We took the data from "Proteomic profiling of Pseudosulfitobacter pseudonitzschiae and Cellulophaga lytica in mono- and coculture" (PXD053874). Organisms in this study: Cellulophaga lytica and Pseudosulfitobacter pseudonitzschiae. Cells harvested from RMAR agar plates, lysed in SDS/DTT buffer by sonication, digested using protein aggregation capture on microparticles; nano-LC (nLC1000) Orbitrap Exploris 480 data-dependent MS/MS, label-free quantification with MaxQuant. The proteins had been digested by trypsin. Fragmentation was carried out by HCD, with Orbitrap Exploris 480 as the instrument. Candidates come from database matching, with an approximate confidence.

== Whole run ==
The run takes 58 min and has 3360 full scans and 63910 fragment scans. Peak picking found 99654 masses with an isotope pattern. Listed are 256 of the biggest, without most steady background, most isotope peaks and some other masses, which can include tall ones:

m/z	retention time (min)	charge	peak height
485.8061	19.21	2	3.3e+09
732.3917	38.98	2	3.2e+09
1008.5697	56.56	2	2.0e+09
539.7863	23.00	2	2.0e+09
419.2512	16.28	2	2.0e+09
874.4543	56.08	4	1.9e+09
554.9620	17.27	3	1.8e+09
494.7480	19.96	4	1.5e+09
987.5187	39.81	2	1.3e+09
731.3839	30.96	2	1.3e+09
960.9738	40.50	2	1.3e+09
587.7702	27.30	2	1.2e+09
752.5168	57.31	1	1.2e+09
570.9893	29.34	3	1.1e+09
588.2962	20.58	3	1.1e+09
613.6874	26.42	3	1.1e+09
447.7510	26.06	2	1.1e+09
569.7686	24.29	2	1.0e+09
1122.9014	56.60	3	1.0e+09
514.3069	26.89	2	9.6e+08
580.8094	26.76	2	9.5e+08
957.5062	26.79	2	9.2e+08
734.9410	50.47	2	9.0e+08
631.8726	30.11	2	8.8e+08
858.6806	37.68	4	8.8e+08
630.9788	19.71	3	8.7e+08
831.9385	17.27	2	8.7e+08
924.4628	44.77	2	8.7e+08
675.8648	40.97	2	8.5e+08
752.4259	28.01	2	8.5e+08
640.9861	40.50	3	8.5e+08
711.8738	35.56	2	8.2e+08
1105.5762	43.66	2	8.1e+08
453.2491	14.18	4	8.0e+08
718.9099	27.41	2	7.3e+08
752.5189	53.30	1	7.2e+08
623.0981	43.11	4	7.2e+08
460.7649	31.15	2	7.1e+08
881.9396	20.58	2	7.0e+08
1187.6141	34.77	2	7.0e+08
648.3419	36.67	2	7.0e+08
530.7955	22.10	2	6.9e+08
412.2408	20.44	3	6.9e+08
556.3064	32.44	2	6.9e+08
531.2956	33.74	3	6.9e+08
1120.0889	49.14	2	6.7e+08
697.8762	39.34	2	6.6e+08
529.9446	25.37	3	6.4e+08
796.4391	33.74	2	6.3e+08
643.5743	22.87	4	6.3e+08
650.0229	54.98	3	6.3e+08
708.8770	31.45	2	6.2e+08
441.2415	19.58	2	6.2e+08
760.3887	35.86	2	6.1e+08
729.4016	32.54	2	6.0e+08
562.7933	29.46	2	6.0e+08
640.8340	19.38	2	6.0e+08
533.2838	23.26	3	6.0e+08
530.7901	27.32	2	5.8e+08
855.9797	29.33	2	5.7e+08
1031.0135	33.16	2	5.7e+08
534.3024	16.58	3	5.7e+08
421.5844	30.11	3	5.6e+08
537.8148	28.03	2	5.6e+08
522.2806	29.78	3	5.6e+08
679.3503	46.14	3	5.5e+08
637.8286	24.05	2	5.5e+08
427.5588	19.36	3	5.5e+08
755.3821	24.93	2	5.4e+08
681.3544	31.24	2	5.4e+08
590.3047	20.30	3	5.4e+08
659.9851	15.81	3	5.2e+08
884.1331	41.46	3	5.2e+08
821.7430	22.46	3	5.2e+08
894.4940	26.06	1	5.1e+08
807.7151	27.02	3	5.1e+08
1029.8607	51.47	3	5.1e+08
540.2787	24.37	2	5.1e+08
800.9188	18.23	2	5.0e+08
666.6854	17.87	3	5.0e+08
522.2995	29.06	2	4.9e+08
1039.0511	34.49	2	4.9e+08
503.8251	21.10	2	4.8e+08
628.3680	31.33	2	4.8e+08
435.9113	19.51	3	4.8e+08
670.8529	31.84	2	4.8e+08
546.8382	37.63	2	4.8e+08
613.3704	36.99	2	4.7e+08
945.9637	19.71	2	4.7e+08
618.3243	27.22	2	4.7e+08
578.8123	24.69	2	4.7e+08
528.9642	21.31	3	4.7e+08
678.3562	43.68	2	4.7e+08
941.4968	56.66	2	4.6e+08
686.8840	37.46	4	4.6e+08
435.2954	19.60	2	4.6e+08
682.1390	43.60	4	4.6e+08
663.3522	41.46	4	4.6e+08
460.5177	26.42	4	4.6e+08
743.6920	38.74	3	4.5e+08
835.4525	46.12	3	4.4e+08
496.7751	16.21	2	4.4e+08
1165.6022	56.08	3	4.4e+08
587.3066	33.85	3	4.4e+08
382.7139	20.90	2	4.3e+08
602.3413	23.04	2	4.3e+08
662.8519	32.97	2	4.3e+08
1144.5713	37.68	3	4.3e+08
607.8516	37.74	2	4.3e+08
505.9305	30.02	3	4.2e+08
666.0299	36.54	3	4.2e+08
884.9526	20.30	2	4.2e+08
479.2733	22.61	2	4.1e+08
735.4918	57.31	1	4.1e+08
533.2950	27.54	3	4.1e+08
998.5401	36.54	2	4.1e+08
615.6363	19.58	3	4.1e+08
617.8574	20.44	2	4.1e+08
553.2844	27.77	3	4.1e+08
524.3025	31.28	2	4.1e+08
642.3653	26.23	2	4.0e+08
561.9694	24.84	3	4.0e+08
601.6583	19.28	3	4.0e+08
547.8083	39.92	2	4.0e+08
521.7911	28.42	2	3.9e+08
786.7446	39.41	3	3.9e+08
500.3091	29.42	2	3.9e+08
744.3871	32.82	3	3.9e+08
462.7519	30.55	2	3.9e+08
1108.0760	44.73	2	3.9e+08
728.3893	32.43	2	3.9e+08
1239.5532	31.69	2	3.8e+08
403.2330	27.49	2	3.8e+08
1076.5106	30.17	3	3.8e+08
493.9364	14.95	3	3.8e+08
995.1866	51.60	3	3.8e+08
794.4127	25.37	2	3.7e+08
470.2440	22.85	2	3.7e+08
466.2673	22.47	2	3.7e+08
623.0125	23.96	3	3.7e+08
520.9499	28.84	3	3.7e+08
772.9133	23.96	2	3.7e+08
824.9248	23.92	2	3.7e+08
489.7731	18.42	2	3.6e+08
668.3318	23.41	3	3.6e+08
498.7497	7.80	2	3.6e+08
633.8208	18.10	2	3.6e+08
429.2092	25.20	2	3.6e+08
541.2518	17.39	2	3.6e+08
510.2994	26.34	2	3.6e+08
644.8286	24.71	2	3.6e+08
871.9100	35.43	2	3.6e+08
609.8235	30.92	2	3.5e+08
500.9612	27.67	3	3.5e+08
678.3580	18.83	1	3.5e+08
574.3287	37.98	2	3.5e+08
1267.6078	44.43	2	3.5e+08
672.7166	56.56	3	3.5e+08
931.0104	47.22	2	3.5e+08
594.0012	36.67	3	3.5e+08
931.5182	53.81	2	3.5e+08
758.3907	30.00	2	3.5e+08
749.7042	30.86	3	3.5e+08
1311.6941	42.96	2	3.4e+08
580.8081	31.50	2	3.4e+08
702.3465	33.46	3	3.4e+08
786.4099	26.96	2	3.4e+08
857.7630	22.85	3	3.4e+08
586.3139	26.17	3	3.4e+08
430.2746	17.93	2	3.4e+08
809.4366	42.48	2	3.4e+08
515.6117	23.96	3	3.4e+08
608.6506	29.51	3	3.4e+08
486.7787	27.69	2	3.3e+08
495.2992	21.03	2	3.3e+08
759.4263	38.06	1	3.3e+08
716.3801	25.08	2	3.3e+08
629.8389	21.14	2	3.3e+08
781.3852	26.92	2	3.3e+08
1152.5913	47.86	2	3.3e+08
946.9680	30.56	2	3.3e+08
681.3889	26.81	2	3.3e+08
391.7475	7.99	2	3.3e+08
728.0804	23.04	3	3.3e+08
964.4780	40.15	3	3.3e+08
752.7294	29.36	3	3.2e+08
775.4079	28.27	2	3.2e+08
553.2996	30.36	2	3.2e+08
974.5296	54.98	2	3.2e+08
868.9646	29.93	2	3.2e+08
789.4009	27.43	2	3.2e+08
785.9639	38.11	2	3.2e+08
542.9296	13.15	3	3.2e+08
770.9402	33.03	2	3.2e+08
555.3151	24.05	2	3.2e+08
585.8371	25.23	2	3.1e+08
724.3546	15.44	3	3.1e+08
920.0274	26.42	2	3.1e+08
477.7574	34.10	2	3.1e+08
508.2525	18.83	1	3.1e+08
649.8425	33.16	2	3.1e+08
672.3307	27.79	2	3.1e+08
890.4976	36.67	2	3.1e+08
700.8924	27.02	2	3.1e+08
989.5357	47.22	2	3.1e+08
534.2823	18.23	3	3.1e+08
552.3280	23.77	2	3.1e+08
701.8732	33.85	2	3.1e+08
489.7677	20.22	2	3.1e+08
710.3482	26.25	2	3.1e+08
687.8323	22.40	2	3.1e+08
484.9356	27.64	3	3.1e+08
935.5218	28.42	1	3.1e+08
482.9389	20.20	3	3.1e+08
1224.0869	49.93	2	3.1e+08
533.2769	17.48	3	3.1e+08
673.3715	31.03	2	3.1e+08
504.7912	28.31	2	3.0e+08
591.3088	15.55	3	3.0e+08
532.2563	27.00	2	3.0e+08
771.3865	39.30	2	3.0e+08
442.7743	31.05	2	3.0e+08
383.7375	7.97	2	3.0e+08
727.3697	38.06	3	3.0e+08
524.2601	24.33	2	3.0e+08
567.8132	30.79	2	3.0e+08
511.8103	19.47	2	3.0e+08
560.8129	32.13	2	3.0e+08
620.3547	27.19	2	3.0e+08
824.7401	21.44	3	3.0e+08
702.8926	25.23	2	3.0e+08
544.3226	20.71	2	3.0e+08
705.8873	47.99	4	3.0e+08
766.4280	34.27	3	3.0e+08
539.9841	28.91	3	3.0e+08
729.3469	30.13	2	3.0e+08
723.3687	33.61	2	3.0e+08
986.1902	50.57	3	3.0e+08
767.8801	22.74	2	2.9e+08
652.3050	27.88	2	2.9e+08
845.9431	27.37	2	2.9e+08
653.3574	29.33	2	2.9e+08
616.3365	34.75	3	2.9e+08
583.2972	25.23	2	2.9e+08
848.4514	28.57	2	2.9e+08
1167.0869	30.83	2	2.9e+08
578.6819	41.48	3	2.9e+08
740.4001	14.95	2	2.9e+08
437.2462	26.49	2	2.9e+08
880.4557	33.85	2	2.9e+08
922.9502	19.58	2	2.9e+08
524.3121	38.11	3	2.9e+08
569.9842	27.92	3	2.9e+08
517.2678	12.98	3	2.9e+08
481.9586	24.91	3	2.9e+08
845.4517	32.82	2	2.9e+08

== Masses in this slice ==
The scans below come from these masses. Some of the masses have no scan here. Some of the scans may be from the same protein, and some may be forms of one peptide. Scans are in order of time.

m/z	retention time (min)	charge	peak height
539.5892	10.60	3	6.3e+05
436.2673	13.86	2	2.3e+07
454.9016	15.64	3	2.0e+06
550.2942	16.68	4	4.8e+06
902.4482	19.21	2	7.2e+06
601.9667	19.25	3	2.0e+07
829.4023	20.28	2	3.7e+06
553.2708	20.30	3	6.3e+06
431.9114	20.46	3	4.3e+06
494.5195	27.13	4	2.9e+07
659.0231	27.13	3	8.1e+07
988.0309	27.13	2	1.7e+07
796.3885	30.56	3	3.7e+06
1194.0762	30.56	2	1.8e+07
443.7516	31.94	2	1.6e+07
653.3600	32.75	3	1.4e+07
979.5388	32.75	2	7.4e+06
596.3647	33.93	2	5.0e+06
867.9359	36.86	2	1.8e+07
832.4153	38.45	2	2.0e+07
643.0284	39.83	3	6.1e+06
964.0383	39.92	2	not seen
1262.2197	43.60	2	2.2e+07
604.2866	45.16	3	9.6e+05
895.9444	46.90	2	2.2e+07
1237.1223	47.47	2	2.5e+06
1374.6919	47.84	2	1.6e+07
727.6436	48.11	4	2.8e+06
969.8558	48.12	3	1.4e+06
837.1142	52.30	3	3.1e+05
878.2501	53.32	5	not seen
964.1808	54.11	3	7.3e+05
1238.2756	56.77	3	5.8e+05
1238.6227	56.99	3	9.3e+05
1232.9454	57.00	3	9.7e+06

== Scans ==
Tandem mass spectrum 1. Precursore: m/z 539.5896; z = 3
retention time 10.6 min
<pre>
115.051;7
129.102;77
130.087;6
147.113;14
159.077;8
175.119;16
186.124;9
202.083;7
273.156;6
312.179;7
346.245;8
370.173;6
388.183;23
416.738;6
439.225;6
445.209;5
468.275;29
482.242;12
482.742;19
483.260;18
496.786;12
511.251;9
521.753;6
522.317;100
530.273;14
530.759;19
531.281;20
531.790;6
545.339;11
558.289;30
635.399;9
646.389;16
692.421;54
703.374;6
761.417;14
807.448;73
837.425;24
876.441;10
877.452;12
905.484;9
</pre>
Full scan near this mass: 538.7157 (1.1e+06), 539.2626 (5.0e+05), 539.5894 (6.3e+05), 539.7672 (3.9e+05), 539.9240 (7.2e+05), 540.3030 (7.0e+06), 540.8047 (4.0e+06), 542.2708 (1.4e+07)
Marked peaks: y1+ 147.113, y1-H2O+ 129.102, y1-NH3+ 130.087, a2+ 159.077
Putative IDs:
1. DANMMQGKTHENIK 0.60
Looks chimeric with: SGKDGLPIHR (2+, m/z 540.30): y1+ 175.119, b3+ 273.156, y2+ 312.179, b4+ 388.183, y4+ 522.317, b6+ 558.289, y5+ 635.399, y6+ 692.421, y7+ 807.448, b9+ 905.484

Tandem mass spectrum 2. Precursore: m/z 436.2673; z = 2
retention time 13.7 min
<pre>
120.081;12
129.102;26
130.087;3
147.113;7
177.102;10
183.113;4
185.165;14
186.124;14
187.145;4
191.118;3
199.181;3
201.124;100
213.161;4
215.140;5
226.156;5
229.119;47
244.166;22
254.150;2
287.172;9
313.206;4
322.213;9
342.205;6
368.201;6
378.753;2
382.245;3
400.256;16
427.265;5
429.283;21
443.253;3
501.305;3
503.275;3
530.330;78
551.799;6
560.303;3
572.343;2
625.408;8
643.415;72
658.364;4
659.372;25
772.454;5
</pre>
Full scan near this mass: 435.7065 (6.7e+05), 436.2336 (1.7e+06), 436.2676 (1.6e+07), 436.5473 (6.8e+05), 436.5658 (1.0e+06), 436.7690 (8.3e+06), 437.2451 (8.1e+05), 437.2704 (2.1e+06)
Marked peaks: y1+ 147.113, y2+ 244.166, y4+ 429.283, y5+ 530.330, y6+ 643.415, y6++ 322.213, y7++ 378.753, b2+ 229.119, b3+ 342.205, b4+ 443.253, y1-H2O+ 129.102, y1-NH3+ 130.087, y2-H2O+ 226.156, y6-H2O+ 625.408, y6-H2O++ 313.206, a2+ 201.124, parent-H2O++ 427.265, internal-GK 186.124, internal-LT-CO 187.145, internal-LT 215.140, internal-TGK 287.172, internal-LTGK 400.256
Putative IDs:
1. DLLTGKPK 0.99

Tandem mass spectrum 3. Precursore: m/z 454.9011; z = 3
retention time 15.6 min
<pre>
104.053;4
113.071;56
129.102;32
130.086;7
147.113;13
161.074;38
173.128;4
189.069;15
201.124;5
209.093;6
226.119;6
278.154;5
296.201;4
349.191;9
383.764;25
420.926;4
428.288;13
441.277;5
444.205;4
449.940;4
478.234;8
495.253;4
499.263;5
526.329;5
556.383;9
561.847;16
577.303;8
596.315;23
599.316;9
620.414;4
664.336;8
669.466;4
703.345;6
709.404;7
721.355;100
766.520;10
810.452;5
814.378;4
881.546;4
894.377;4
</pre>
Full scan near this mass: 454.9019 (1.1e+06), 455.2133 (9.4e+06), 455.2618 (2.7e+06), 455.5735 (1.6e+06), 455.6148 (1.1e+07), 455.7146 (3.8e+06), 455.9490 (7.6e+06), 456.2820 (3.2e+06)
Marked peaks: y1+ 147.113, y8+ 894.377, y1-H2O+ 129.102, y1-NH3+ 130.086, immonium M 104.053
Putative IDs:
1. IAVGKDANMMQGK 0.60

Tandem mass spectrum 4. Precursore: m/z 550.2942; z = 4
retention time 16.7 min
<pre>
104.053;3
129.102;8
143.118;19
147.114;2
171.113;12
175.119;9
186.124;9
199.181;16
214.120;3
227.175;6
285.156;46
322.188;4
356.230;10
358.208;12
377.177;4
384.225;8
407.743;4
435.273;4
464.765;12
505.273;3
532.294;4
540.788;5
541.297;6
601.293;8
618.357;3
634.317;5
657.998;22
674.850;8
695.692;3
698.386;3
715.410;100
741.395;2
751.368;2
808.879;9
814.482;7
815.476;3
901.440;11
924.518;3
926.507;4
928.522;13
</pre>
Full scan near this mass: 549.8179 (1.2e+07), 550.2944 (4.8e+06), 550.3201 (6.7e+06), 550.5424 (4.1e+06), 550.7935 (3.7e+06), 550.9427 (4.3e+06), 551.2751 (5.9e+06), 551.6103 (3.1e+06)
Marked peaks: y1+ 147.114, y5+++ 214.120, y6+ 741.395, y8+ 926.507, y13++ 751.368, y14++ 808.879, y16++ 901.440, y16+++ 601.293, y17+++ 634.317, y18+++ 657.998, y19+++ 695.692, b2+ 227.175, y1-H2O+ 129.102, y3-H2O+ 356.230, a2+ 199.181, immonium M 104.053
Putative IDs:
1. IIAVGKDANMMQGKTHENIK 0.99
Looks chimeric with: GINVPLKSDR (2+, m/z 549.82): b2+ 171.113, y1+ 175.119, b3+ 285.156, y3+ 377.177, b4+ 384.225, y4+ 505.273, y5+ 618.357, y6+ 715.410, y7+ 814.482, b9+ 924.518, y8+ 928.522

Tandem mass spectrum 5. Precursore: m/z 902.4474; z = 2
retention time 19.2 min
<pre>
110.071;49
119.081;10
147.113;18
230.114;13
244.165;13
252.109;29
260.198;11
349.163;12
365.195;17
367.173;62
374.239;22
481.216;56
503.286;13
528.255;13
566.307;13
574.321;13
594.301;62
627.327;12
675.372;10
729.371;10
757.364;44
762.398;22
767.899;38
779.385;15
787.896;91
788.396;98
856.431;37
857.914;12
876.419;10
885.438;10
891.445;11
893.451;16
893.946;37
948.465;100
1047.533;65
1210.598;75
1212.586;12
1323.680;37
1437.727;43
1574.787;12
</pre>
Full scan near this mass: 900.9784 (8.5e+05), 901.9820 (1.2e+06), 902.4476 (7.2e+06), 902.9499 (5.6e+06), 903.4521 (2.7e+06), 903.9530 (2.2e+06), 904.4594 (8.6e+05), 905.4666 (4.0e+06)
Marked peaks: y1+ 147.113, y2+ 260.198, y3+ 374.239, y4+ 503.286, y5+ 574.321, y6+ 675.372, y7+ 762.398, y8+ 891.445, y9+ 948.465, y10+ 1047.533, y11+ 1210.598, y12+ 1323.680, y13+ 1437.727, y14+ 1574.787, y14++ 787.896, b2+ 230.114, b3+ 367.173, b4+ 481.216, b5+ 594.301, b6+ 757.364, b7+ 856.431, y14-NH3++ 779.385, b3-H2O+ 349.163, a5+ 566.307, a6+ 729.371, parent-H2O++ 893.451, internal-HN 252.109, internal-HNL 365.195, internal-HNLY 528.255, immonium H 110.071, y14++ isotope 788.396
Putative IDs:
1. TQHNLYVGESTAENIK 0.99

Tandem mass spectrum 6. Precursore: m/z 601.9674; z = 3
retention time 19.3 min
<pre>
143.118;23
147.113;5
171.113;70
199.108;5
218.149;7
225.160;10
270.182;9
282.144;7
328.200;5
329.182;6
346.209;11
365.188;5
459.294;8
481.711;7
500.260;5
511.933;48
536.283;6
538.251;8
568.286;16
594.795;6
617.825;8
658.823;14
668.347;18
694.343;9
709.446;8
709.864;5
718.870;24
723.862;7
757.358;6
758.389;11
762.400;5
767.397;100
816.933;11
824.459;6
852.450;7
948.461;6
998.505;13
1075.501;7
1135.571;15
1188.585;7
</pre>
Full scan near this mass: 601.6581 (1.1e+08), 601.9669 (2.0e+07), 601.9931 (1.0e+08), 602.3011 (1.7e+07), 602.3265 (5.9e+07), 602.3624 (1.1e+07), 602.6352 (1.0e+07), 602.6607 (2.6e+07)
The same neutral mass as scan 5, at another charge and at about the same time. Shared peaks include that scan's b6+, y1+, y7+ and y9+.
Marked peaks: y1+ 147.113, y7+ 762.400, y9+ 948.461, y15+++ 568.286, b6+ 757.358, y6-H2O++ 329.182
Putative IDs:
1. TQHNLYVGESTAENIK 0.90

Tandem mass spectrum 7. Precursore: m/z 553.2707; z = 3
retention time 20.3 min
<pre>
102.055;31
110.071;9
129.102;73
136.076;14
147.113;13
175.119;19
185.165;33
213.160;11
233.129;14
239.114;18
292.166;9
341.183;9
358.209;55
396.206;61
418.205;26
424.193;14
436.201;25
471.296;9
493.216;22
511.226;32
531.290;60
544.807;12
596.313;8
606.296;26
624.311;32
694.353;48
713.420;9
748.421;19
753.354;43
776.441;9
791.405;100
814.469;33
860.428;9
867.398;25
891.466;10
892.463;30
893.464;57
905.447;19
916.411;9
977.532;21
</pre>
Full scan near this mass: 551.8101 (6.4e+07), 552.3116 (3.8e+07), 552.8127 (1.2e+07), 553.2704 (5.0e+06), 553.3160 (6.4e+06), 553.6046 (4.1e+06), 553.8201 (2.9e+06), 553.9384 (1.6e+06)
Marked peaks: y1+ 175.119, y3+ 418.205, y4+ 531.290, y5+ 694.353, y6+ 791.405, y6++ 396.206, y7+ 905.447, b2+ 239.114, b5+ 424.193, b6+ 511.226, b7+ 624.311, b8+ 753.354, b9+ 867.398, b6-H2O+ 493.216, b7-H2O+ 606.296, a7+ 596.313, immonium E 102.055, immonium H 110.071, immonium Y 136.076
Putative IDs:
1. THGGASLENPYINER 0.99

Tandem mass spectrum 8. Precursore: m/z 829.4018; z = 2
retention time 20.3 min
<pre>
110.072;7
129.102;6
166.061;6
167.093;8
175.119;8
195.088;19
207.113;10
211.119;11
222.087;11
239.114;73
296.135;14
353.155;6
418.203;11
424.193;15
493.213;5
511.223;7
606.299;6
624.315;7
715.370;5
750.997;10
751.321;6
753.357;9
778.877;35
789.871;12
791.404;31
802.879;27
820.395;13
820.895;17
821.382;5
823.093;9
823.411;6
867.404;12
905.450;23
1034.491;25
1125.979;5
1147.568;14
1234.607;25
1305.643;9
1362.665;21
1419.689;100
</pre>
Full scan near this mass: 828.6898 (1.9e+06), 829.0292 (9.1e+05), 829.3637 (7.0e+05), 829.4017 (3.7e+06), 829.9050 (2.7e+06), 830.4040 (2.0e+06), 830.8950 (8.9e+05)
Same neutral mass as scan 7, in a different charge state and at about the same time. The peaks in common include that scan's b6+, b7+, b8+, b9+, y1+, y3+, y6+ and y7+.
Marked peaks: y1+ 175.119, y3+ 418.203, y6+ 791.404, y7+ 905.450, y8+ 1034.491, y9+ 1147.568, y10+ 1234.607, y11+ 1305.643, y12+ 1362.665, y13+ 1419.689, y14++ 778.877, b2+ 239.114, b3+ 296.135, b4+ 353.155, b5+ 424.193, b6+ 511.223, b7+ 624.315, b8+ 753.357, b9+ 867.404, b6-H2O+ 493.213, b7-H2O+ 606.299, a2+ 211.119, parent-H2O++ 820.395, parent-NH3++ 820.895, internal-HG-CO 167.093, internal-HG 195.088, immonium H 110.072
Putative IDs:
1. THGGASLENPYINER 0.99

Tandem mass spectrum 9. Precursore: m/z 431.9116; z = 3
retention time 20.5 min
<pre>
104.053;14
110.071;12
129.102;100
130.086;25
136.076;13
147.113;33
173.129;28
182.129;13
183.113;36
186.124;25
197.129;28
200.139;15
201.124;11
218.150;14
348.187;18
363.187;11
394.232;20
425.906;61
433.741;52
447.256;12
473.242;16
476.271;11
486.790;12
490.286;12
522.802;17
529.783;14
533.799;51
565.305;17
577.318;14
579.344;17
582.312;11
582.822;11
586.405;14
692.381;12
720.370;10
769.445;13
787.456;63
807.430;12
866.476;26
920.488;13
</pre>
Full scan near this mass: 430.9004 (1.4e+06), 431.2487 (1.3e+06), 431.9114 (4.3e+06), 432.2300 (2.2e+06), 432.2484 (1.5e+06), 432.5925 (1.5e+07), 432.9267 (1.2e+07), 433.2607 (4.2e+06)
Marked peaks: y1+ 147.113, y2+ 218.150, y7+ 866.476, y7++ 433.741, y8++ 490.286, y9++ 533.799, y1-H2O+ 129.102, y1-NH3+ 130.086, y2-NH3+ 201.124, b8-H2O++ 473.242, b9-H2O++ 529.783, b10-H2O++ 565.305, a2+ 200.139, parent-H2O+++ 425.906, immonium Y 136.076
Putative IDs:
1. QVSISYREIAK 0.99

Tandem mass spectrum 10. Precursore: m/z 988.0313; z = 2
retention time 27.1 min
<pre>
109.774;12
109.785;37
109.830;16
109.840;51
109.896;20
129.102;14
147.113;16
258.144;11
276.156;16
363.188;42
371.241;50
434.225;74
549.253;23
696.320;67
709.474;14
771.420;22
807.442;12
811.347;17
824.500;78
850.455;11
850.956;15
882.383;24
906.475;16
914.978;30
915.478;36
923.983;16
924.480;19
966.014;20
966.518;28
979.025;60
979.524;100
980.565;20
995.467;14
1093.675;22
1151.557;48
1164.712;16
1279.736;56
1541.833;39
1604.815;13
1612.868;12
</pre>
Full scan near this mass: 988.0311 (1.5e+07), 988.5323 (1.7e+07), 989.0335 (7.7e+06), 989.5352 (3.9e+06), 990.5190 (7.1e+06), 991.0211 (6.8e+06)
Marked peaks: y1+ 147.113, y2+ 276.156, y3+ 363.188, y4+ 434.225, y5+ 549.253, y6+ 696.320, y7+ 811.347, y8+ 882.383, y9+ 995.467, y11+ 1151.557, y15+ 1604.815, b3+ 371.241, b6+ 709.474, b7+ 824.500, b10+ 1093.675, b11+ 1164.712, b12+ 1279.736, b14+ 1541.833, b14++ 771.420, b15+ 1612.868, b16++ 850.455, b17++ 914.978, y1-H2O+ 129.102, y2-H2O+ 258.144, parent-H2O++ 979.025, parent-NH3++ 979.524, b16++ isotope 850.956, b17++ isotope 915.478
Putative IDs:
1. TIRPLKDGVIADFDASEK 0.99

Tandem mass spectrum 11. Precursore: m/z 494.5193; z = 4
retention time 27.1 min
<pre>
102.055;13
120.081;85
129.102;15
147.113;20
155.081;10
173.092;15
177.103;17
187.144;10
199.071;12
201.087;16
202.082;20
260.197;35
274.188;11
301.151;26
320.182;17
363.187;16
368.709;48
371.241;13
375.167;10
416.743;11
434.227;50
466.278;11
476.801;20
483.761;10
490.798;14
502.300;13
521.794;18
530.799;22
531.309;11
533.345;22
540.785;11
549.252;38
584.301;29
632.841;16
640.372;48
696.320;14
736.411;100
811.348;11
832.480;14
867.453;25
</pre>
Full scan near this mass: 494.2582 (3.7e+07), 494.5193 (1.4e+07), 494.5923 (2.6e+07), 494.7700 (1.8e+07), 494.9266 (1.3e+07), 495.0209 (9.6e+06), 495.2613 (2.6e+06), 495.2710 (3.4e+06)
Same neutral mass as scan 10, in a different charge state and at about the same time. The peaks in common include scan 10's b3+, y1+, y3+, y4+, y5+, y6+ and y7+.
Marked peaks: y1+ 147.113, y3+ 363.187, y4+ 434.227, y5+ 549.252, y6+ 696.320, y7+ 811.348, b3+ 371.241, b9++ 490.798, b12++ 640.372, y1-H2O+ 129.102, y3-H2O++ 173.092, a2+ 187.144, internal-KDG 301.151, immonium E 102.055, immonium F 120.081
Putative IDs:
1. TIRPLKDGVIADFDASEK 0.90

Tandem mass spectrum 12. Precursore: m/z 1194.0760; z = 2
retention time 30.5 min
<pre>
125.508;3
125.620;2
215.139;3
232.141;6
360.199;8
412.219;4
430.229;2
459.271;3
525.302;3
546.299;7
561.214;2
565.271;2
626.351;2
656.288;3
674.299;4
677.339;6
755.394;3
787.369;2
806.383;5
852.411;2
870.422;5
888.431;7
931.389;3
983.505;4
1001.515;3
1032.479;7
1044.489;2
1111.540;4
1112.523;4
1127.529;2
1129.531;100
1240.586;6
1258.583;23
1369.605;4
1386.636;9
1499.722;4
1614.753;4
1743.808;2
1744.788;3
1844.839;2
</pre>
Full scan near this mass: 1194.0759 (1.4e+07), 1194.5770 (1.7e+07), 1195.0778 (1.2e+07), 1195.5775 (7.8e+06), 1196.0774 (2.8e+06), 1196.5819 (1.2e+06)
Marked peaks: y2+ 232.141, y3+ 360.199, y4+ 459.271, y5+ 546.299, y6+ 677.339, y7+ 806.383, y9+ 1032.479, y10+ 1129.531, y11+ 1258.583, y12+ 1386.636, y13+ 1499.722, y14+ 1614.753, y16+ 1844.839, b2+ 215.139, b9+ 888.431, b10+ 1001.515, y12-NH3+ 1369.605, b6-H2O+ 525.302, b7-H2O+ 626.351, b8-H2O+ 755.394, b9-H2O+ 870.422, b10-H2O+ 983.505
Putative IDs:
1. ITIGSATEDLQEPPEEMSVQGR 0.99

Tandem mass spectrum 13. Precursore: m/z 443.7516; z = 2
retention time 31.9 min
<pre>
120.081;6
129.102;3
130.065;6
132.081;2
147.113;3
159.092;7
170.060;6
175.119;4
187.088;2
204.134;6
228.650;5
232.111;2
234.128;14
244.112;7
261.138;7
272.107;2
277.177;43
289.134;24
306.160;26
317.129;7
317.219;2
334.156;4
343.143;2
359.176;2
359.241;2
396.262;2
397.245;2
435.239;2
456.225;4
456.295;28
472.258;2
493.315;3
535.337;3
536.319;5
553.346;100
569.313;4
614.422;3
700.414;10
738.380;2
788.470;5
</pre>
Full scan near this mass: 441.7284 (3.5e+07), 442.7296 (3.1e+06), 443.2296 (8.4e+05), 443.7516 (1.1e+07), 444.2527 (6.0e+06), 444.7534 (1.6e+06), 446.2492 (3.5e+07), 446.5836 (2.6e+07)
Marked peaks: y1+ 175.119, y3+ 359.241, y4+ 456.295, y4++ 228.650, y5+ 553.346, y5++ 277.177, y6+ 700.414, b2+ 334.156, y5-NH3+ 536.319, a2+ 306.160, parent-NH3++ 435.239, immonium F 120.081, immonium W 159.092
Putative IDs:
1. WFPPALR 0.99

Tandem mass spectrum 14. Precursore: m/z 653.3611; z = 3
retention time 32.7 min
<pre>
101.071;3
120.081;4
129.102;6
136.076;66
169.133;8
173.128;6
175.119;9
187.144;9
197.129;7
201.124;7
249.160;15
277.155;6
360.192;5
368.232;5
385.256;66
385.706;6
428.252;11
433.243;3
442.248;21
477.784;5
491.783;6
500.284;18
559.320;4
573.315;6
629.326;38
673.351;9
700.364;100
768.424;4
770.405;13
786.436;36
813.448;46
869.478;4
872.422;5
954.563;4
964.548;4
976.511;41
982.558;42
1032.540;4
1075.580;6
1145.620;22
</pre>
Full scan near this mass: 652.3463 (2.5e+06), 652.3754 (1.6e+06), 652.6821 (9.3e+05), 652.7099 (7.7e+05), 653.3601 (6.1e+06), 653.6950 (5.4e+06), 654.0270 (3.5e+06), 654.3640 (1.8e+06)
Marked peaks: y1+ 175.119, y3+ 385.256, y4+ 500.284, y5+ 629.326, y6+ 700.364, y7+ 813.448, y8+ 976.511, y9+ 1075.580, b2+ 201.124, b6+ 673.351, b7+ 786.436, b8++ 442.248, b9+ 982.558, b9++ 491.783, b10+ 1145.620, b10++ 573.315, y3-NH3+ 368.232, b7-H2O+ 768.424, b8-H2O++ 433.243, b9-H2O+ 964.548, a2+ 173.128, a9+ 954.563, internal-PV-CO 169.133, internal-PV 197.129, internal-YI-CO 249.160, internal-YI 277.155, internal-PVY 360.192, immonium Q 101.071, immonium Y 136.076
Putative IDs:
1. LSQKTDLPVYIAEDPLR 0.99

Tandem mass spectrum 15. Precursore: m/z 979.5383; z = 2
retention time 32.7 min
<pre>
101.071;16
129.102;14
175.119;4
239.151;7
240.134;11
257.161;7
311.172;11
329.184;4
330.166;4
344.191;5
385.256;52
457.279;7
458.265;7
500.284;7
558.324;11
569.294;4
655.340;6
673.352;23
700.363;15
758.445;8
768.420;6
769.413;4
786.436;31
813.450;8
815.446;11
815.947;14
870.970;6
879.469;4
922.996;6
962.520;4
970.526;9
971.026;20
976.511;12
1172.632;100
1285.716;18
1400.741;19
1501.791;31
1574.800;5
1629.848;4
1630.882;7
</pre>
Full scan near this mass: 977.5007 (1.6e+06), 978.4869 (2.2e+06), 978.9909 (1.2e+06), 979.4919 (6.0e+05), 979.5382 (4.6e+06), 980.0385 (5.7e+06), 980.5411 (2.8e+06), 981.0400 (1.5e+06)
The same neutral mass as scan 14, in a different charge state and at about the same time. The peaks in common include that scan's b6+, b7+, y1+, y3+, y4+, y6+, y7+ and y8+.
Marked peaks: y1+ 175.119, y3+ 385.256, y4+ 500.284, y6+ 700.363, y7+ 813.450, y8+ 976.511, y10+ 1172.632, y11+ 1285.716, y12+ 1400.741, y13+ 1501.791, y14++ 815.446, y15++ 879.469, y16++ 922.996, b3+ 329.184, b4+ 457.279, b5+ 558.324, b6+ 673.352, b7+ 786.436, y15-NH3++ 870.970, b3-H2O+ 311.172, b6-H2O+ 655.340, b7-H2O+ 768.420, b7-NH3+ 769.413, a7+ 758.445, parent-H2O++ 970.526, parent-NH3++ 971.026, internal-QK 257.161, internal-TDL 330.166, internal-SQK 344.191, immonium Q 101.071, y14++ isotope 815.947
Putative IDs:
1. LSQKTDLPVYIAEDPLR 0.99

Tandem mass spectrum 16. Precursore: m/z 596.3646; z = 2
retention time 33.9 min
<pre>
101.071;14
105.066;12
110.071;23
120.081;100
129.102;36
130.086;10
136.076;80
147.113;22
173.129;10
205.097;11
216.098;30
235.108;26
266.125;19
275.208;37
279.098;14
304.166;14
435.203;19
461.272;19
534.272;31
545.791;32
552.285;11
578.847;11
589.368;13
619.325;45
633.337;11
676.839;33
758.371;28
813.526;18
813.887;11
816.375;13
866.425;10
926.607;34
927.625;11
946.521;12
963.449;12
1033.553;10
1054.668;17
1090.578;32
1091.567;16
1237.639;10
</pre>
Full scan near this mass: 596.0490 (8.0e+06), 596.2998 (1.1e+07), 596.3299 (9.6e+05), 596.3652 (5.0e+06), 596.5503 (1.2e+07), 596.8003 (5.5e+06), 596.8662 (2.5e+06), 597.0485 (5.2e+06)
Marked peaks: y7+ 813.526, y8+ 926.607, y9+ 1054.668, b2+ 266.125, immonium Q 101.071, immonium H 110.071
Putative IDs:
1. HQIILDILAR 0.90
Looks chimeric with: VGFFTVSQYDFGSDELKADKK (4+, m/z 596.05): y1+ 147.113, y2+ 275.208, b3+ 304.166, y4+ 461.272, b5+ 552.285, y5+ 589.368, y8+ 946.521, y9+ 1033.553, y10+ 1090.578, y11+ 1237.639

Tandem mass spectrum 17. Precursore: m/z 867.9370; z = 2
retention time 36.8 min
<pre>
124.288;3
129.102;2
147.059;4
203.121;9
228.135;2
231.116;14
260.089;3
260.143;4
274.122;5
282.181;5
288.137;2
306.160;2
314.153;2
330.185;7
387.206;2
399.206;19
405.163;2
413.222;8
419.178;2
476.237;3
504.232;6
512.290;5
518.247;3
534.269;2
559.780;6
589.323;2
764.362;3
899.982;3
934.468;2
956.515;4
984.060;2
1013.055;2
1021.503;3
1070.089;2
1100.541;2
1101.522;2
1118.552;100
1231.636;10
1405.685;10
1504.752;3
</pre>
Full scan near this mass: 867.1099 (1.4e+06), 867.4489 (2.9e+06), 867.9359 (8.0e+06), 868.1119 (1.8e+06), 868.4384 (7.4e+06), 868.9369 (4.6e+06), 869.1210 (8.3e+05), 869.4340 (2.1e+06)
Marked peaks: y2+ 306.160, y4+ 534.269, y6+ 764.362, y8+ 934.468, y9+ 1021.503, y10+ 1118.552, y10++ 559.780, y11+ 1231.636, y12+ 1405.685, y13+ 1504.752, b2+ 231.116, b3+ 330.185, b4+ 504.232, y10-H2O+ 1100.541, y10-NH3+ 1101.522, a2+ 203.121, a4+ 476.237, internal-C[+71.0371]I-CO 260.143, internal-VC[+71.0371] 274.122, internal-C[+71.0371]I 288.137, internal-VC[+71.0371]I 387.206
Putative IDs:
1. MVVC[+71.0371]IPSGITEVEMR 0.90

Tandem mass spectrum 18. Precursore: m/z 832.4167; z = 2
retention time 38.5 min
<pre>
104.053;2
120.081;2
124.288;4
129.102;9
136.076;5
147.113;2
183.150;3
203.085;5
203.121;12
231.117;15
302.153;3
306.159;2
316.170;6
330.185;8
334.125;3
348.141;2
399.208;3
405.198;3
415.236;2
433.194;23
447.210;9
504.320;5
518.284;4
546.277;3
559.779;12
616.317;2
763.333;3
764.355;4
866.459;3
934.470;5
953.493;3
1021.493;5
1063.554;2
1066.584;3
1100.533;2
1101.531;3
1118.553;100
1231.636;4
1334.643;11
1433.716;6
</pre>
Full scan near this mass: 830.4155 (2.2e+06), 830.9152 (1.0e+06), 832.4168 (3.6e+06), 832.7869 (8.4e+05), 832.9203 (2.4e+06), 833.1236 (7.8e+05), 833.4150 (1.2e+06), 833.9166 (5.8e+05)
Against scan 17, this peptide measures about 71.04 Da lighter. Recurring here: that scan's b3+, y2+, y6+, y8+, y9+, y10+, y10++ and y11+. Shifted by that mass: that scan's b4+ to 433.194, y12+ to 1334.643, y13+ to 1433.716.
Marked peaks: y2+ 306.159, y6+ 764.355, y8+ 934.470, y9+ 1021.493, y10+ 1118.553, y10++ 559.779, y11+ 1231.636, y11++ 616.317, y12+ 1334.643, y13+ 1433.716, b2+ 231.117, b3+ 330.185, b4+ 433.194, b5+ 546.277, y10-H2O+ 1100.533, y10-NH3+ 1101.531, a2+ 203.121, a4+ 405.198, a5+ 518.284, internal-VC 203.085, internal-VVC 302.153, internal-VCI 316.170, internal-VVCI 415.236, immonium M 104.053
Putative IDs:
1. MVVCIPSGITEVEMR 0.90

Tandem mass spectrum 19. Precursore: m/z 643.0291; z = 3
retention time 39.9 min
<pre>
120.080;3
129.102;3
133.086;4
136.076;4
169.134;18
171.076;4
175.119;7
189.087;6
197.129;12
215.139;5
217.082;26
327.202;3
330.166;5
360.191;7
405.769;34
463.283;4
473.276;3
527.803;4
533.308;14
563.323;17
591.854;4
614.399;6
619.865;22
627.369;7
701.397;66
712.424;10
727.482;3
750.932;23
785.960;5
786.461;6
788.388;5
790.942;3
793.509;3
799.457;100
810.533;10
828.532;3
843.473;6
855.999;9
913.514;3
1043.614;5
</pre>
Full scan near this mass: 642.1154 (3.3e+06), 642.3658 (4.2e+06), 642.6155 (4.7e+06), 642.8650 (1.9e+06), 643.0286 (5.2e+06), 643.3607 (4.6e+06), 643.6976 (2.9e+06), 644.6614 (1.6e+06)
Marked peaks: y1+ 175.119, y7+ 810.533, y7++ 405.769, y8++ 463.283, y9++ 527.803, y10++ 563.323, y11++ 619.865, y12++ 701.397, y13++ 750.932, y14++ 799.457, y14+++ 533.308, y15++ 855.999, y16++ 913.514, b2+ 217.082, b3+ 330.166, y7-NH3+ 793.509, y14-NH3++ 790.942, a2+ 189.087, internal-PV-CO 169.134, internal-PV 197.129, internal-PVY 360.191, internal-LPVY 473.276, immonium Y 136.076
Putative IDs:
1. TDLPVYIAEDPLRAVVR 0.99

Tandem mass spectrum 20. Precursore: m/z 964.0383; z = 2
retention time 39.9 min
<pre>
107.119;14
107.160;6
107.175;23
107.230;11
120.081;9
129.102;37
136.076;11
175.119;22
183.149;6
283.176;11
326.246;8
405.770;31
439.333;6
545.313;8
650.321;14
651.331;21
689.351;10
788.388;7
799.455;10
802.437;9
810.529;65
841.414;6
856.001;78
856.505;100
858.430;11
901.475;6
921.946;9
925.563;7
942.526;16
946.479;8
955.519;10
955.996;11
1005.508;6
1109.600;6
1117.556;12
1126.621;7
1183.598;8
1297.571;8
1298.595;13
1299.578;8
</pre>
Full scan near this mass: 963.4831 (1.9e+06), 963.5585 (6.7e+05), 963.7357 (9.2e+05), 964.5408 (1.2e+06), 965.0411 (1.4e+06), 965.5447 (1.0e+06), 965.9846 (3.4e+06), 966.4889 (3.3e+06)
The same neutral mass as scan 19, at another charge and at about the same time. The peaks in common include that scan's y1+, y7+, y14++ and y15++.
Marked peaks: y1+ 175.119, y7+ 810.529, y8+ 925.563, y14++ 799.455, y15++ 856.001, b6+ 689.351, b7+ 802.437, b10+ 1117.556, parent-NH3++ 955.519, immonium Y 136.076, y15++ isotope 856.505
Putative IDs:
1. TDLPVYIAEDPLRAVVR 0.90

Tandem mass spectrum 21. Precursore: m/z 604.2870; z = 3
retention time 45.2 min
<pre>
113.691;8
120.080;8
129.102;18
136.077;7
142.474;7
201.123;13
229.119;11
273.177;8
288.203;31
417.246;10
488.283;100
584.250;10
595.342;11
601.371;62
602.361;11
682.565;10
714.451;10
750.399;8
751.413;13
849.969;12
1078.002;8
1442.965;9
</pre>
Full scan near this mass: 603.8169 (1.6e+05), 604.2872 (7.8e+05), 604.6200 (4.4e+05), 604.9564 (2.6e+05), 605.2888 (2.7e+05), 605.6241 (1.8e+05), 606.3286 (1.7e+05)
Marked peaks: nothing assigned
Putative IDs: not identified

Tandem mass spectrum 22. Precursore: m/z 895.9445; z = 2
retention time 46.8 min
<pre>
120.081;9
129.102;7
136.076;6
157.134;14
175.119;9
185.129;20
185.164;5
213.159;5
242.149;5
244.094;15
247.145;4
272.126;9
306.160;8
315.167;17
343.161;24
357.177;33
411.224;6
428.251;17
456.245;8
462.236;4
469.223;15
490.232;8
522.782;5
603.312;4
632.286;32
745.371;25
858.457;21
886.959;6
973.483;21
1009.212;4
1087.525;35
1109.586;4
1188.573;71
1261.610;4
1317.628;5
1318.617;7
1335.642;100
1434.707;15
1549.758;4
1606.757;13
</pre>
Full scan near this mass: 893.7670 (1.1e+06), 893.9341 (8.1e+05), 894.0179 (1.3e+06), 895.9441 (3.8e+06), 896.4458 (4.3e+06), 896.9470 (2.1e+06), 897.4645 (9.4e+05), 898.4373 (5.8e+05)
Marked peaks: y1+ 175.119, y2+ 306.160, y3+ 469.223, y4+ 632.286, y5+ 745.371, y6+ 858.457, y7+ 973.483, y8+ 1087.525, y9+ 1188.573, y10+ 1335.642, y11+ 1434.707, y13+ 1606.757, b2+ 185.129, b3+ 242.149, b4+ 357.177, b5+ 456.245, b6+ 603.312, y10-H2O+ 1317.628, y10-NH3+ 1318.617, a2+ 157.134, a5+ 428.251, internal-AGD 244.094, internal-VF 247.145, internal-GDV 272.126, internal-NDI 343.161, internal-VFTN 462.236, immonium F 120.081, immonium Y 136.076
Putative IDs:
1. IAGDVFTNDIIYYMR 0.99

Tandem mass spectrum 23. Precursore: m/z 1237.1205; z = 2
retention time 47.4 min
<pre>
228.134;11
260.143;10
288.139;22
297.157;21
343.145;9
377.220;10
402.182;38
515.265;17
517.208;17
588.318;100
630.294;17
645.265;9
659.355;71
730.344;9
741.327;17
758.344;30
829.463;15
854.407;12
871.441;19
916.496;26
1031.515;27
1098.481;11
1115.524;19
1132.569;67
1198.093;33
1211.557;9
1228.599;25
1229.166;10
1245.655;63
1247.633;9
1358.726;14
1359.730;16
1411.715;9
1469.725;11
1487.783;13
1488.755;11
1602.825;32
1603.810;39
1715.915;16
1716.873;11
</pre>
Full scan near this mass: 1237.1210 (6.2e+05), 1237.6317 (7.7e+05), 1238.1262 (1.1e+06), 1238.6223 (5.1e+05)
Marked peaks: y3+ 377.220, y5+ 588.318, y6+ 659.355, y8+ 829.463, y9+ 916.496, y10+ 1031.515, y11+ 1132.569, y12+ 1245.655, y13+ 1358.726, y14+ 1487.783, y15+ 1602.825, y16+ 1715.915, b2+ 288.139, b3+ 402.182, b4+ 515.265, b5+ 630.294, b6+ 758.344, b7+ 871.441, b9+ 1115.524, b10+ 1228.599, b6-NH3+ 741.327, b7-NH3+ 854.407, b9-NH3+ 1098.481, b10-NH3+ 1211.557, a2+ 260.143, internal-NL 228.134, internal-PNM 343.145, internal-C[+71.0371]NLD 517.208, y13+ isotope 1359.730
Putative IDs:
1. IC[+71.0371]NLDQIDEIITDSGIAPNMVK 0.90

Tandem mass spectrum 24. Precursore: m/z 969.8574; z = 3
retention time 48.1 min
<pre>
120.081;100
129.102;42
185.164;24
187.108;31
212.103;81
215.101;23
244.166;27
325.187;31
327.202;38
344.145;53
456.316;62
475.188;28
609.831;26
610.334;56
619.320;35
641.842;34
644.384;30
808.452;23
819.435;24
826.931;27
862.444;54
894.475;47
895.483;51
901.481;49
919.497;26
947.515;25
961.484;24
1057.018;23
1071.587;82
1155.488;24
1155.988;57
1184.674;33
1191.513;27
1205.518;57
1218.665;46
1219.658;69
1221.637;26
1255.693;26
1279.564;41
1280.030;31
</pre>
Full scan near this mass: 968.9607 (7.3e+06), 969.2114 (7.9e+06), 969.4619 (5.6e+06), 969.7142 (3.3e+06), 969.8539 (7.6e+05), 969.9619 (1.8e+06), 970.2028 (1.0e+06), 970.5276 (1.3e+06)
Marked peaks: y2+ 244.166, y8+ 901.481, y10+ 1071.587, y11+ 1184.674, y12+ 1255.693, b11++ 641.842, b15++ 826.931, b16++ 862.444, y1-H2O+ 129.102, internal-AAAI 327.202
Putative IDs:
1. VNGKEVYLIHEPMAAAIGIGLDIMQPK 0.90

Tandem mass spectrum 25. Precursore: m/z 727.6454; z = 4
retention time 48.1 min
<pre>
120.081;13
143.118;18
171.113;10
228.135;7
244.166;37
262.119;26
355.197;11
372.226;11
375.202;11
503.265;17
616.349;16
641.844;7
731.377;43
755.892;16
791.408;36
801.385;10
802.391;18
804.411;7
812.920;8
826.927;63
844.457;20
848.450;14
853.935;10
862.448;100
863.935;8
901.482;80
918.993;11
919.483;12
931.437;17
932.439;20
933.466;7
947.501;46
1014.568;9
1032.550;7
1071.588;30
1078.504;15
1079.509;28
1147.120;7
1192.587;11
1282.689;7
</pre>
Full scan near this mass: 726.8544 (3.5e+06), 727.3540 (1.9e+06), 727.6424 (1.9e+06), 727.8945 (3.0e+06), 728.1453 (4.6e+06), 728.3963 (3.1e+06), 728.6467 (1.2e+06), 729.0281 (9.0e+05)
Same neutral mass as scan 24, in a different charge state and at about the same time. Recurring here: that scan's b11++, b15++, b16++, y2+, y8+ and y10+.
Marked peaks: y2+ 244.166, y3+ 372.226, y4+ 503.265, y5+ 616.349, y6+ 731.377, y7+ 844.457, y8+ 901.482, y9+ 1014.568, y10+ 1071.588, b11+ 1282.689, b11++ 641.844, b13++ 755.892, b14++ 791.408, b15++ 826.927, b16++ 862.448, b17++ 918.993, b18++ 947.501, b20++ 1032.550, y3-NH3+ 355.197, b16-NH3++ 853.935, internal-IG-CO 143.118, internal-IG 171.113, internal-GIG 228.135
Putative IDs:
1. VNGKEVYLIHEPMAAAIGIGLDIMQPK 0.99

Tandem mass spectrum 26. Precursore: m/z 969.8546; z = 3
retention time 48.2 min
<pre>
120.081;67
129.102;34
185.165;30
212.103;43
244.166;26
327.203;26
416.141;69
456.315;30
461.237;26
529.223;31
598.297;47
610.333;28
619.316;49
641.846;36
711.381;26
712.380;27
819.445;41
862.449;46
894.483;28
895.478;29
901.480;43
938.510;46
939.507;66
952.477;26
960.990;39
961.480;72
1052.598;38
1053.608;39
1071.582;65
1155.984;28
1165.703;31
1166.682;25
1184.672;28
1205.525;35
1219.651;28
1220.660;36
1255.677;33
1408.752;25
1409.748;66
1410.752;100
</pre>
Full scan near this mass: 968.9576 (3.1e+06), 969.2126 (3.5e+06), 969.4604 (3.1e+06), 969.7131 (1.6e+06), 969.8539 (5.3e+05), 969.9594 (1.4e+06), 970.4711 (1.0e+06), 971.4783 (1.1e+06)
Same precursor as scan 24 and at about the same time. The peaks in common include scan 24's b11++, b16++, y2+, y8+, y10+ and y11+.
Marked peaks: y2+ 244.166, y8+ 901.480, y10+ 1071.582, y11+ 1184.672, b11++ 641.846, b16++ 862.449, y1-H2O+ 129.102
Putative IDs:
1. VNGKEVYLIHEPMAAAIGIGLDIMQPK 0.60

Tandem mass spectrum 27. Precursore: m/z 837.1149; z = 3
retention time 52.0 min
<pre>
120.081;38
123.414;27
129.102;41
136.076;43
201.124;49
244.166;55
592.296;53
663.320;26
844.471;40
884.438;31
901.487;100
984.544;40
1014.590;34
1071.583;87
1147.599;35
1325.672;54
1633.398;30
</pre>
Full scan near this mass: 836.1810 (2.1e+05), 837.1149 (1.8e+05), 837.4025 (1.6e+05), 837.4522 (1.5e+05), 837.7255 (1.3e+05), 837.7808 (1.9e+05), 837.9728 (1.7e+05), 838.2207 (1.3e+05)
Relative to scan 24, the neutral mass is about 398.23 Da lighter. Shared peaks include scan 24's y2+, y8+ and y10+. Shifted by that mass, divided by the ion's charge: that scan's b16++ to 663.320 (b12++ here).
Marked peaks: y2+ 244.166, y7+ 844.471, y8+ 901.487, y10+ 1071.583, b7+ 884.438, b10++ 592.296, b12+ 1325.672, b12++ 663.320, y1-H2O+ 129.102, a2+ 201.124, immonium Y 136.076
Putative IDs:
1. EVYLIHEPMAAAIGIGLDIMQPK 0.90

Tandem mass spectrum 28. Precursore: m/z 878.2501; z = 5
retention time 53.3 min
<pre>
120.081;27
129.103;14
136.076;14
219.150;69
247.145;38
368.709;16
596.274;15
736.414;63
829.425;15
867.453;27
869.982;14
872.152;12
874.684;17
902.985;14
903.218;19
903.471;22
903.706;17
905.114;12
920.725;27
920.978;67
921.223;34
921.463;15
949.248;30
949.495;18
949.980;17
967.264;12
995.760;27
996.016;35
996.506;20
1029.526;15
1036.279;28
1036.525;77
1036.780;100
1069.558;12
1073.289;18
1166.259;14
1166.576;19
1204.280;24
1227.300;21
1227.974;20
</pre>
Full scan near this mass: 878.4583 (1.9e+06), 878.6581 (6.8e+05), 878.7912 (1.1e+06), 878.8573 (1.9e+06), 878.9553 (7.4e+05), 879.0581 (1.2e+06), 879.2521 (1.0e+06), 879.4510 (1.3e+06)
Marked peaks: nothing assigned
Putative IDs: unknown

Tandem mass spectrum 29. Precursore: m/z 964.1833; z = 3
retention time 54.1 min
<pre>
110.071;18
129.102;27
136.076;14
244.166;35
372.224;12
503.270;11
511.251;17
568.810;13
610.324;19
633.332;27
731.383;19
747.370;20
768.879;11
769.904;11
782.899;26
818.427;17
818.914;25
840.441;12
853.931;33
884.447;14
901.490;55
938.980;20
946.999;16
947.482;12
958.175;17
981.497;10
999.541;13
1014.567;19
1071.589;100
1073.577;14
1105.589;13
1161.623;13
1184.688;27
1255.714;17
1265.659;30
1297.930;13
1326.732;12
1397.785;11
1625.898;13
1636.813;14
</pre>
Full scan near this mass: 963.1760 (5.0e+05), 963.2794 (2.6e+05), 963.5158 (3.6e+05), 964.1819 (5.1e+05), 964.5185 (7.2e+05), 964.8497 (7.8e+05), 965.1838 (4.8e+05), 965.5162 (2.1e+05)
Compared with scan 24, this peptide measures about 17.02 Da lighter. The peaks in common include that scan's y2+, y8+, y10+, y11+ and y12+. Moved by the same mass, divided by the ion's charge: scan 24's b11++ to 633.332, b15++ to 818.427, b16++ to 853.931.
Marked peaks: y2+ 244.166, y3+ 372.224, y4+ 503.270, y6+ 731.383, y8+ 901.490, y9+ 1014.567, y10+ 1071.589, y11+ 1184.688, y12+ 1255.714, y13+ 1326.732, y14+ 1397.785, y16+ 1625.898, b5+ 511.251, b6+ 610.324, b9+ 999.541, b10++ 568.810, b11+ 1265.659, b11++ 633.332, b13++ 747.370, b14++ 782.899, b15++ 818.427, b16++ 853.931, b18++ 938.980, y1-H2O+ 129.102, y8-NH3+ 884.447, parent-H2O+++ 958.175, immonium H 110.071, immonium Y 136.076
Putative IDs:
1. VN(-nh3)GKEVYLIHEPMAAAIGIGLDIMQPK 0.70

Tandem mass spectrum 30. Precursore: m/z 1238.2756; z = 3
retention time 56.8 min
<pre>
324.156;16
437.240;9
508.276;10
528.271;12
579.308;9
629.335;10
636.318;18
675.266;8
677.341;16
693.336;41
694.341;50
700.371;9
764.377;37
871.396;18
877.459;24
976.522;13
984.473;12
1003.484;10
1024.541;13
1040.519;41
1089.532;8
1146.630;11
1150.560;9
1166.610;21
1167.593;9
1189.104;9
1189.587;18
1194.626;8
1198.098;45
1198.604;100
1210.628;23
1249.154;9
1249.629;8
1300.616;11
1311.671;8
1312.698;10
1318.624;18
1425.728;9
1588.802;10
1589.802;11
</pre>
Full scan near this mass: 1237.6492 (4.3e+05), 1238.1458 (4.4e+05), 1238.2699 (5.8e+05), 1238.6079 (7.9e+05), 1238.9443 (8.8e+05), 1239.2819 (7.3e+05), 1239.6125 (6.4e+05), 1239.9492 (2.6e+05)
Marked peaks: y6+ 636.318, y7+ 693.336, y8+ 764.377, y9+ 877.459, y10+ 1040.519, y12+ 1210.628, y13+ 1311.671, y14+ 1425.728, y15+ 1588.802, y23++ 1198.098, b5+ 528.271, b10+ 1089.532, b12+ 1318.624, y7-CH4SO+ 629.335, y10-CH4SO+ 976.522, y12-CH4SO+ 1146.630, y23-H2O++ 1189.104, y23-NH3++ 1189.587, b8-H2O+ 871.396, b9-H2O+ 984.473, b12-H2O+ 1300.616, internal-PPE 324.156, internal-PPEL 437.240, internal-PPELA 508.276, y23++ isotope 1198.604, y15+ isotope 1589.802
Putative IDs:
1. IEDAVMETLSQTPPELAADIYNTGIYLAGGGSM(ox)LR 0.90

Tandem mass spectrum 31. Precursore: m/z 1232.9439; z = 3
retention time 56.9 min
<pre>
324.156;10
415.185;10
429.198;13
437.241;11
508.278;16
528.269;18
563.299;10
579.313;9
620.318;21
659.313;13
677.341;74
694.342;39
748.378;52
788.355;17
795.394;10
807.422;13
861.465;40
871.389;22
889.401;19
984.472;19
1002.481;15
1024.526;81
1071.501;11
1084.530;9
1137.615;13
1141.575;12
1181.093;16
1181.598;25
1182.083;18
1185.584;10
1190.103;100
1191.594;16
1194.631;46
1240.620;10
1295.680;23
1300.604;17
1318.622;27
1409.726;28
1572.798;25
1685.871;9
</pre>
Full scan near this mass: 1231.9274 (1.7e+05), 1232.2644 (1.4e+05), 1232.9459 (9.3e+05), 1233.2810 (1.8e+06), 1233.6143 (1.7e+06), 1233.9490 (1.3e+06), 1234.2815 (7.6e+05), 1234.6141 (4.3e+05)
Compared with scan 30, the neutral mass is about 16.00 Da lighter. Recurring here: scan 30's b5+ and b12+. Shifted by that mass: scan 30's y6+ to 620.318, y7+ to 677.341, y8+ to 748.378, y9+ to 861.465, y10+ to 1024.526.
Marked peaks: y5+ 563.299, y6+ 620.318, y7+ 677.341, y8+ 748.378, y9+ 861.465, y10+ 1024.526, y11+ 1137.615, y12+ 1194.631, y13+ 1295.680, y14+ 1409.726, y15+ 1572.798, y16+ 1685.871, y22++ 1141.575, y23++ 1190.103, y24++ 1240.620, b4+ 429.198, b5+ 528.269, b6+ 659.313, b7+ 788.355, b8+ 889.401, b9+ 1002.481, b12+ 1318.622, y21-NH3++ 1084.530, y23-H2O++ 1181.093, y23-NH3++ 1181.598, b8-H2O+ 871.389, b9-H2O+ 984.472, b10-H2O+ 1071.501, b12-H2O+ 1300.604, internal-PPE 324.156, internal-EDAV 415.185, internal-PPEL 437.241, internal-PPELA 508.278, internal-PPELAA 579.313
Putative IDs:
1. IEDAVMETLSQTPPELAADIYNTGIYLAGGGSMLR 0.99

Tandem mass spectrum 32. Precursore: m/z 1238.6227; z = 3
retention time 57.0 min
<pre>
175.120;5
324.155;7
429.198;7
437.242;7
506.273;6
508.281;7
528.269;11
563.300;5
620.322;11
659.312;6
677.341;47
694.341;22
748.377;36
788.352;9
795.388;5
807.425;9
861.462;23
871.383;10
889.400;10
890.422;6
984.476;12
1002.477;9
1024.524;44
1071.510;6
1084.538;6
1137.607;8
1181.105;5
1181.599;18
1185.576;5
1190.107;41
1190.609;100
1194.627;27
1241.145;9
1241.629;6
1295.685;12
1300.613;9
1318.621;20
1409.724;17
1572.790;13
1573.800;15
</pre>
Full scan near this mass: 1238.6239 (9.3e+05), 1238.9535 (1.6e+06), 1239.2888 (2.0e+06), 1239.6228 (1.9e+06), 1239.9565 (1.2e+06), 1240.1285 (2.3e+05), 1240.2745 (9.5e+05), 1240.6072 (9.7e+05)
Marked peaks: y1+ 175.120, y4+ 506.273, y5+ 563.300, y6+ 620.322, y7+ 677.341, y8+ 748.377, y9+ 861.462, y10+ 1024.524, y11+ 1137.607, y12+ 1194.627, y13+ 1295.685, y14+ 1409.724, y15+ 1572.790, b4+ 429.198, b5+ 528.269, b6+ 659.312, b7+ 788.352, b8+ 889.400, b9+ 1002.477, b12+ 1318.621, y21-NH3++ 1084.538, b8-H2O+ 871.383, b9-H2O+ 984.476, b10-H2O+ 1071.510, b12-H2O+ 1300.613, y15+ isotope 1573.800
Putative IDs:
1. IEDAVMETLSQTP(ox)PELAADIYNTGIYLAGGGSMLR picked at isotope +1 0.45
2. IEDAVMETLSQTPP(ox)ELAADIYNTGIYLAGGGSMLR picked at isotope +1 0.45
Too few site-determining ions to place the modification firmly.

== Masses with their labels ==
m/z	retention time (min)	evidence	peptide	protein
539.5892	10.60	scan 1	DANMMQGKTHENIK (uncertain)	mreB, if the peptide is right
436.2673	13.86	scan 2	DLLTGKPK	mreB
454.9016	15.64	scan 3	IAVGKDANMMQGK (uncertain)	mreB, if the peptide is right
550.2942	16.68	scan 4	IIAVGKDANMMQGKTHENIK	mreB
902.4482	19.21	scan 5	TQHNLYVGESTAENIK	mreB
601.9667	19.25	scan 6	TQHNLYVGESTAENIK	mreB
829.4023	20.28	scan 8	THGGASLENPYINER	Transcriptional regulator, DeoR family (F0RCE4)
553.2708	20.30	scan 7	THGGASLENPYINER	Transcriptional regulator, DeoR family (F0RCE4)
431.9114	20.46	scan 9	QVSISYREIAK	mreB
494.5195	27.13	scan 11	TIRPLKDGVIADFDASEK	mreB
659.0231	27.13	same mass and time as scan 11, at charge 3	TIRPLKDGVIADFDASEK	mreB
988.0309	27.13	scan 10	TIRPLKDGVIADFDASEK	mreB
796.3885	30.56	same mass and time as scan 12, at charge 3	ITIGSATEDLQEPPEEMSVQGR	mreB
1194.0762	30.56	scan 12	ITIGSATEDLQEPPEEMSVQGR	mreB
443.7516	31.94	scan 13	WFPPALR	mreB
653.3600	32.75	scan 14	LSQKTDLPVYIAEDPLR	mreB
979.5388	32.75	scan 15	LSQKTDLPVYIAEDPLR	mreB
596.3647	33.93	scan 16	HQIILDILAR	Transcriptional regulator, DeoR family (F0RCE4)
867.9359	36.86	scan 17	MVVC[+71.0371]IPSGITEVEMR	mreB
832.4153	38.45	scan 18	MVVCIPSGITEVEMR	mreB
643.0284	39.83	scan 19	TDLPVYIAEDPLRAVVR	mreB
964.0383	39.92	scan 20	TDLPVYIAEDPLRAVVR	mreB
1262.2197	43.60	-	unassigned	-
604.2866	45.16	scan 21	unassigned	-
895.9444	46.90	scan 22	IAGDVFTNDIIYYMR	mreB
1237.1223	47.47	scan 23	IC[+71.0371]NLDQIDEIITDSGIAPNMVK	Transcriptional regulator, DeoR family (F0RCE4)
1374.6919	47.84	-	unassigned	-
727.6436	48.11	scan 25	VNGKEVYLIHEPMAAAIGIGLDIMQPK	mreB
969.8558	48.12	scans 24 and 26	VNGKEVYLIHEPMAAAIGIGLDIMQPK	mreB
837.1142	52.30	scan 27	EVYLIHEPMAAAIGIGLDIMQPK	mreB
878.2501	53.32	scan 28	unassigned	-
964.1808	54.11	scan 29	VN(-nh3)GKEVYLIHEPMAAAIGIGLDIMQPK (uncertain)	mreB, if the peptide is right
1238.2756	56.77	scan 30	IEDAVMETLSQTPPELAADIYNTGIYLAGGGSM(ox)LR	mreB
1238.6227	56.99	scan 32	IEDAVMETLSQTP(ox)PELAADIYNTGIYLAGGGSMLR picked at isotope +1 (site uncertain)	mreB
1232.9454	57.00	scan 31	IEDAVMETLSQTPPELAADIYNTGIYLAGGGSMLR	mreB

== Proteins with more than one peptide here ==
- Scans 2, 4, 5, 6, 9, 10, 11, 12, 13, 14, 15, 17, 18, 19, 20, 22, 24, 25, 27, 30, 31 and 32: 14 peptides of Cell shape-determining protein MreB (mreB, F0RCD1). These scans cover residues 45-82, 98-119, 128-154, 184-255, 264-298 and 304-324 of its 342 residues. Scans 1, 3, 26 and 29 may belong here too.
- Scans 7, 8, 16 and 23: 3 peptides of Transcriptional regulator, DeoR family (Celly_0789, F0RCE4). These scans cover residues 18-27, 63-77 and 231-252 of its 265 residues.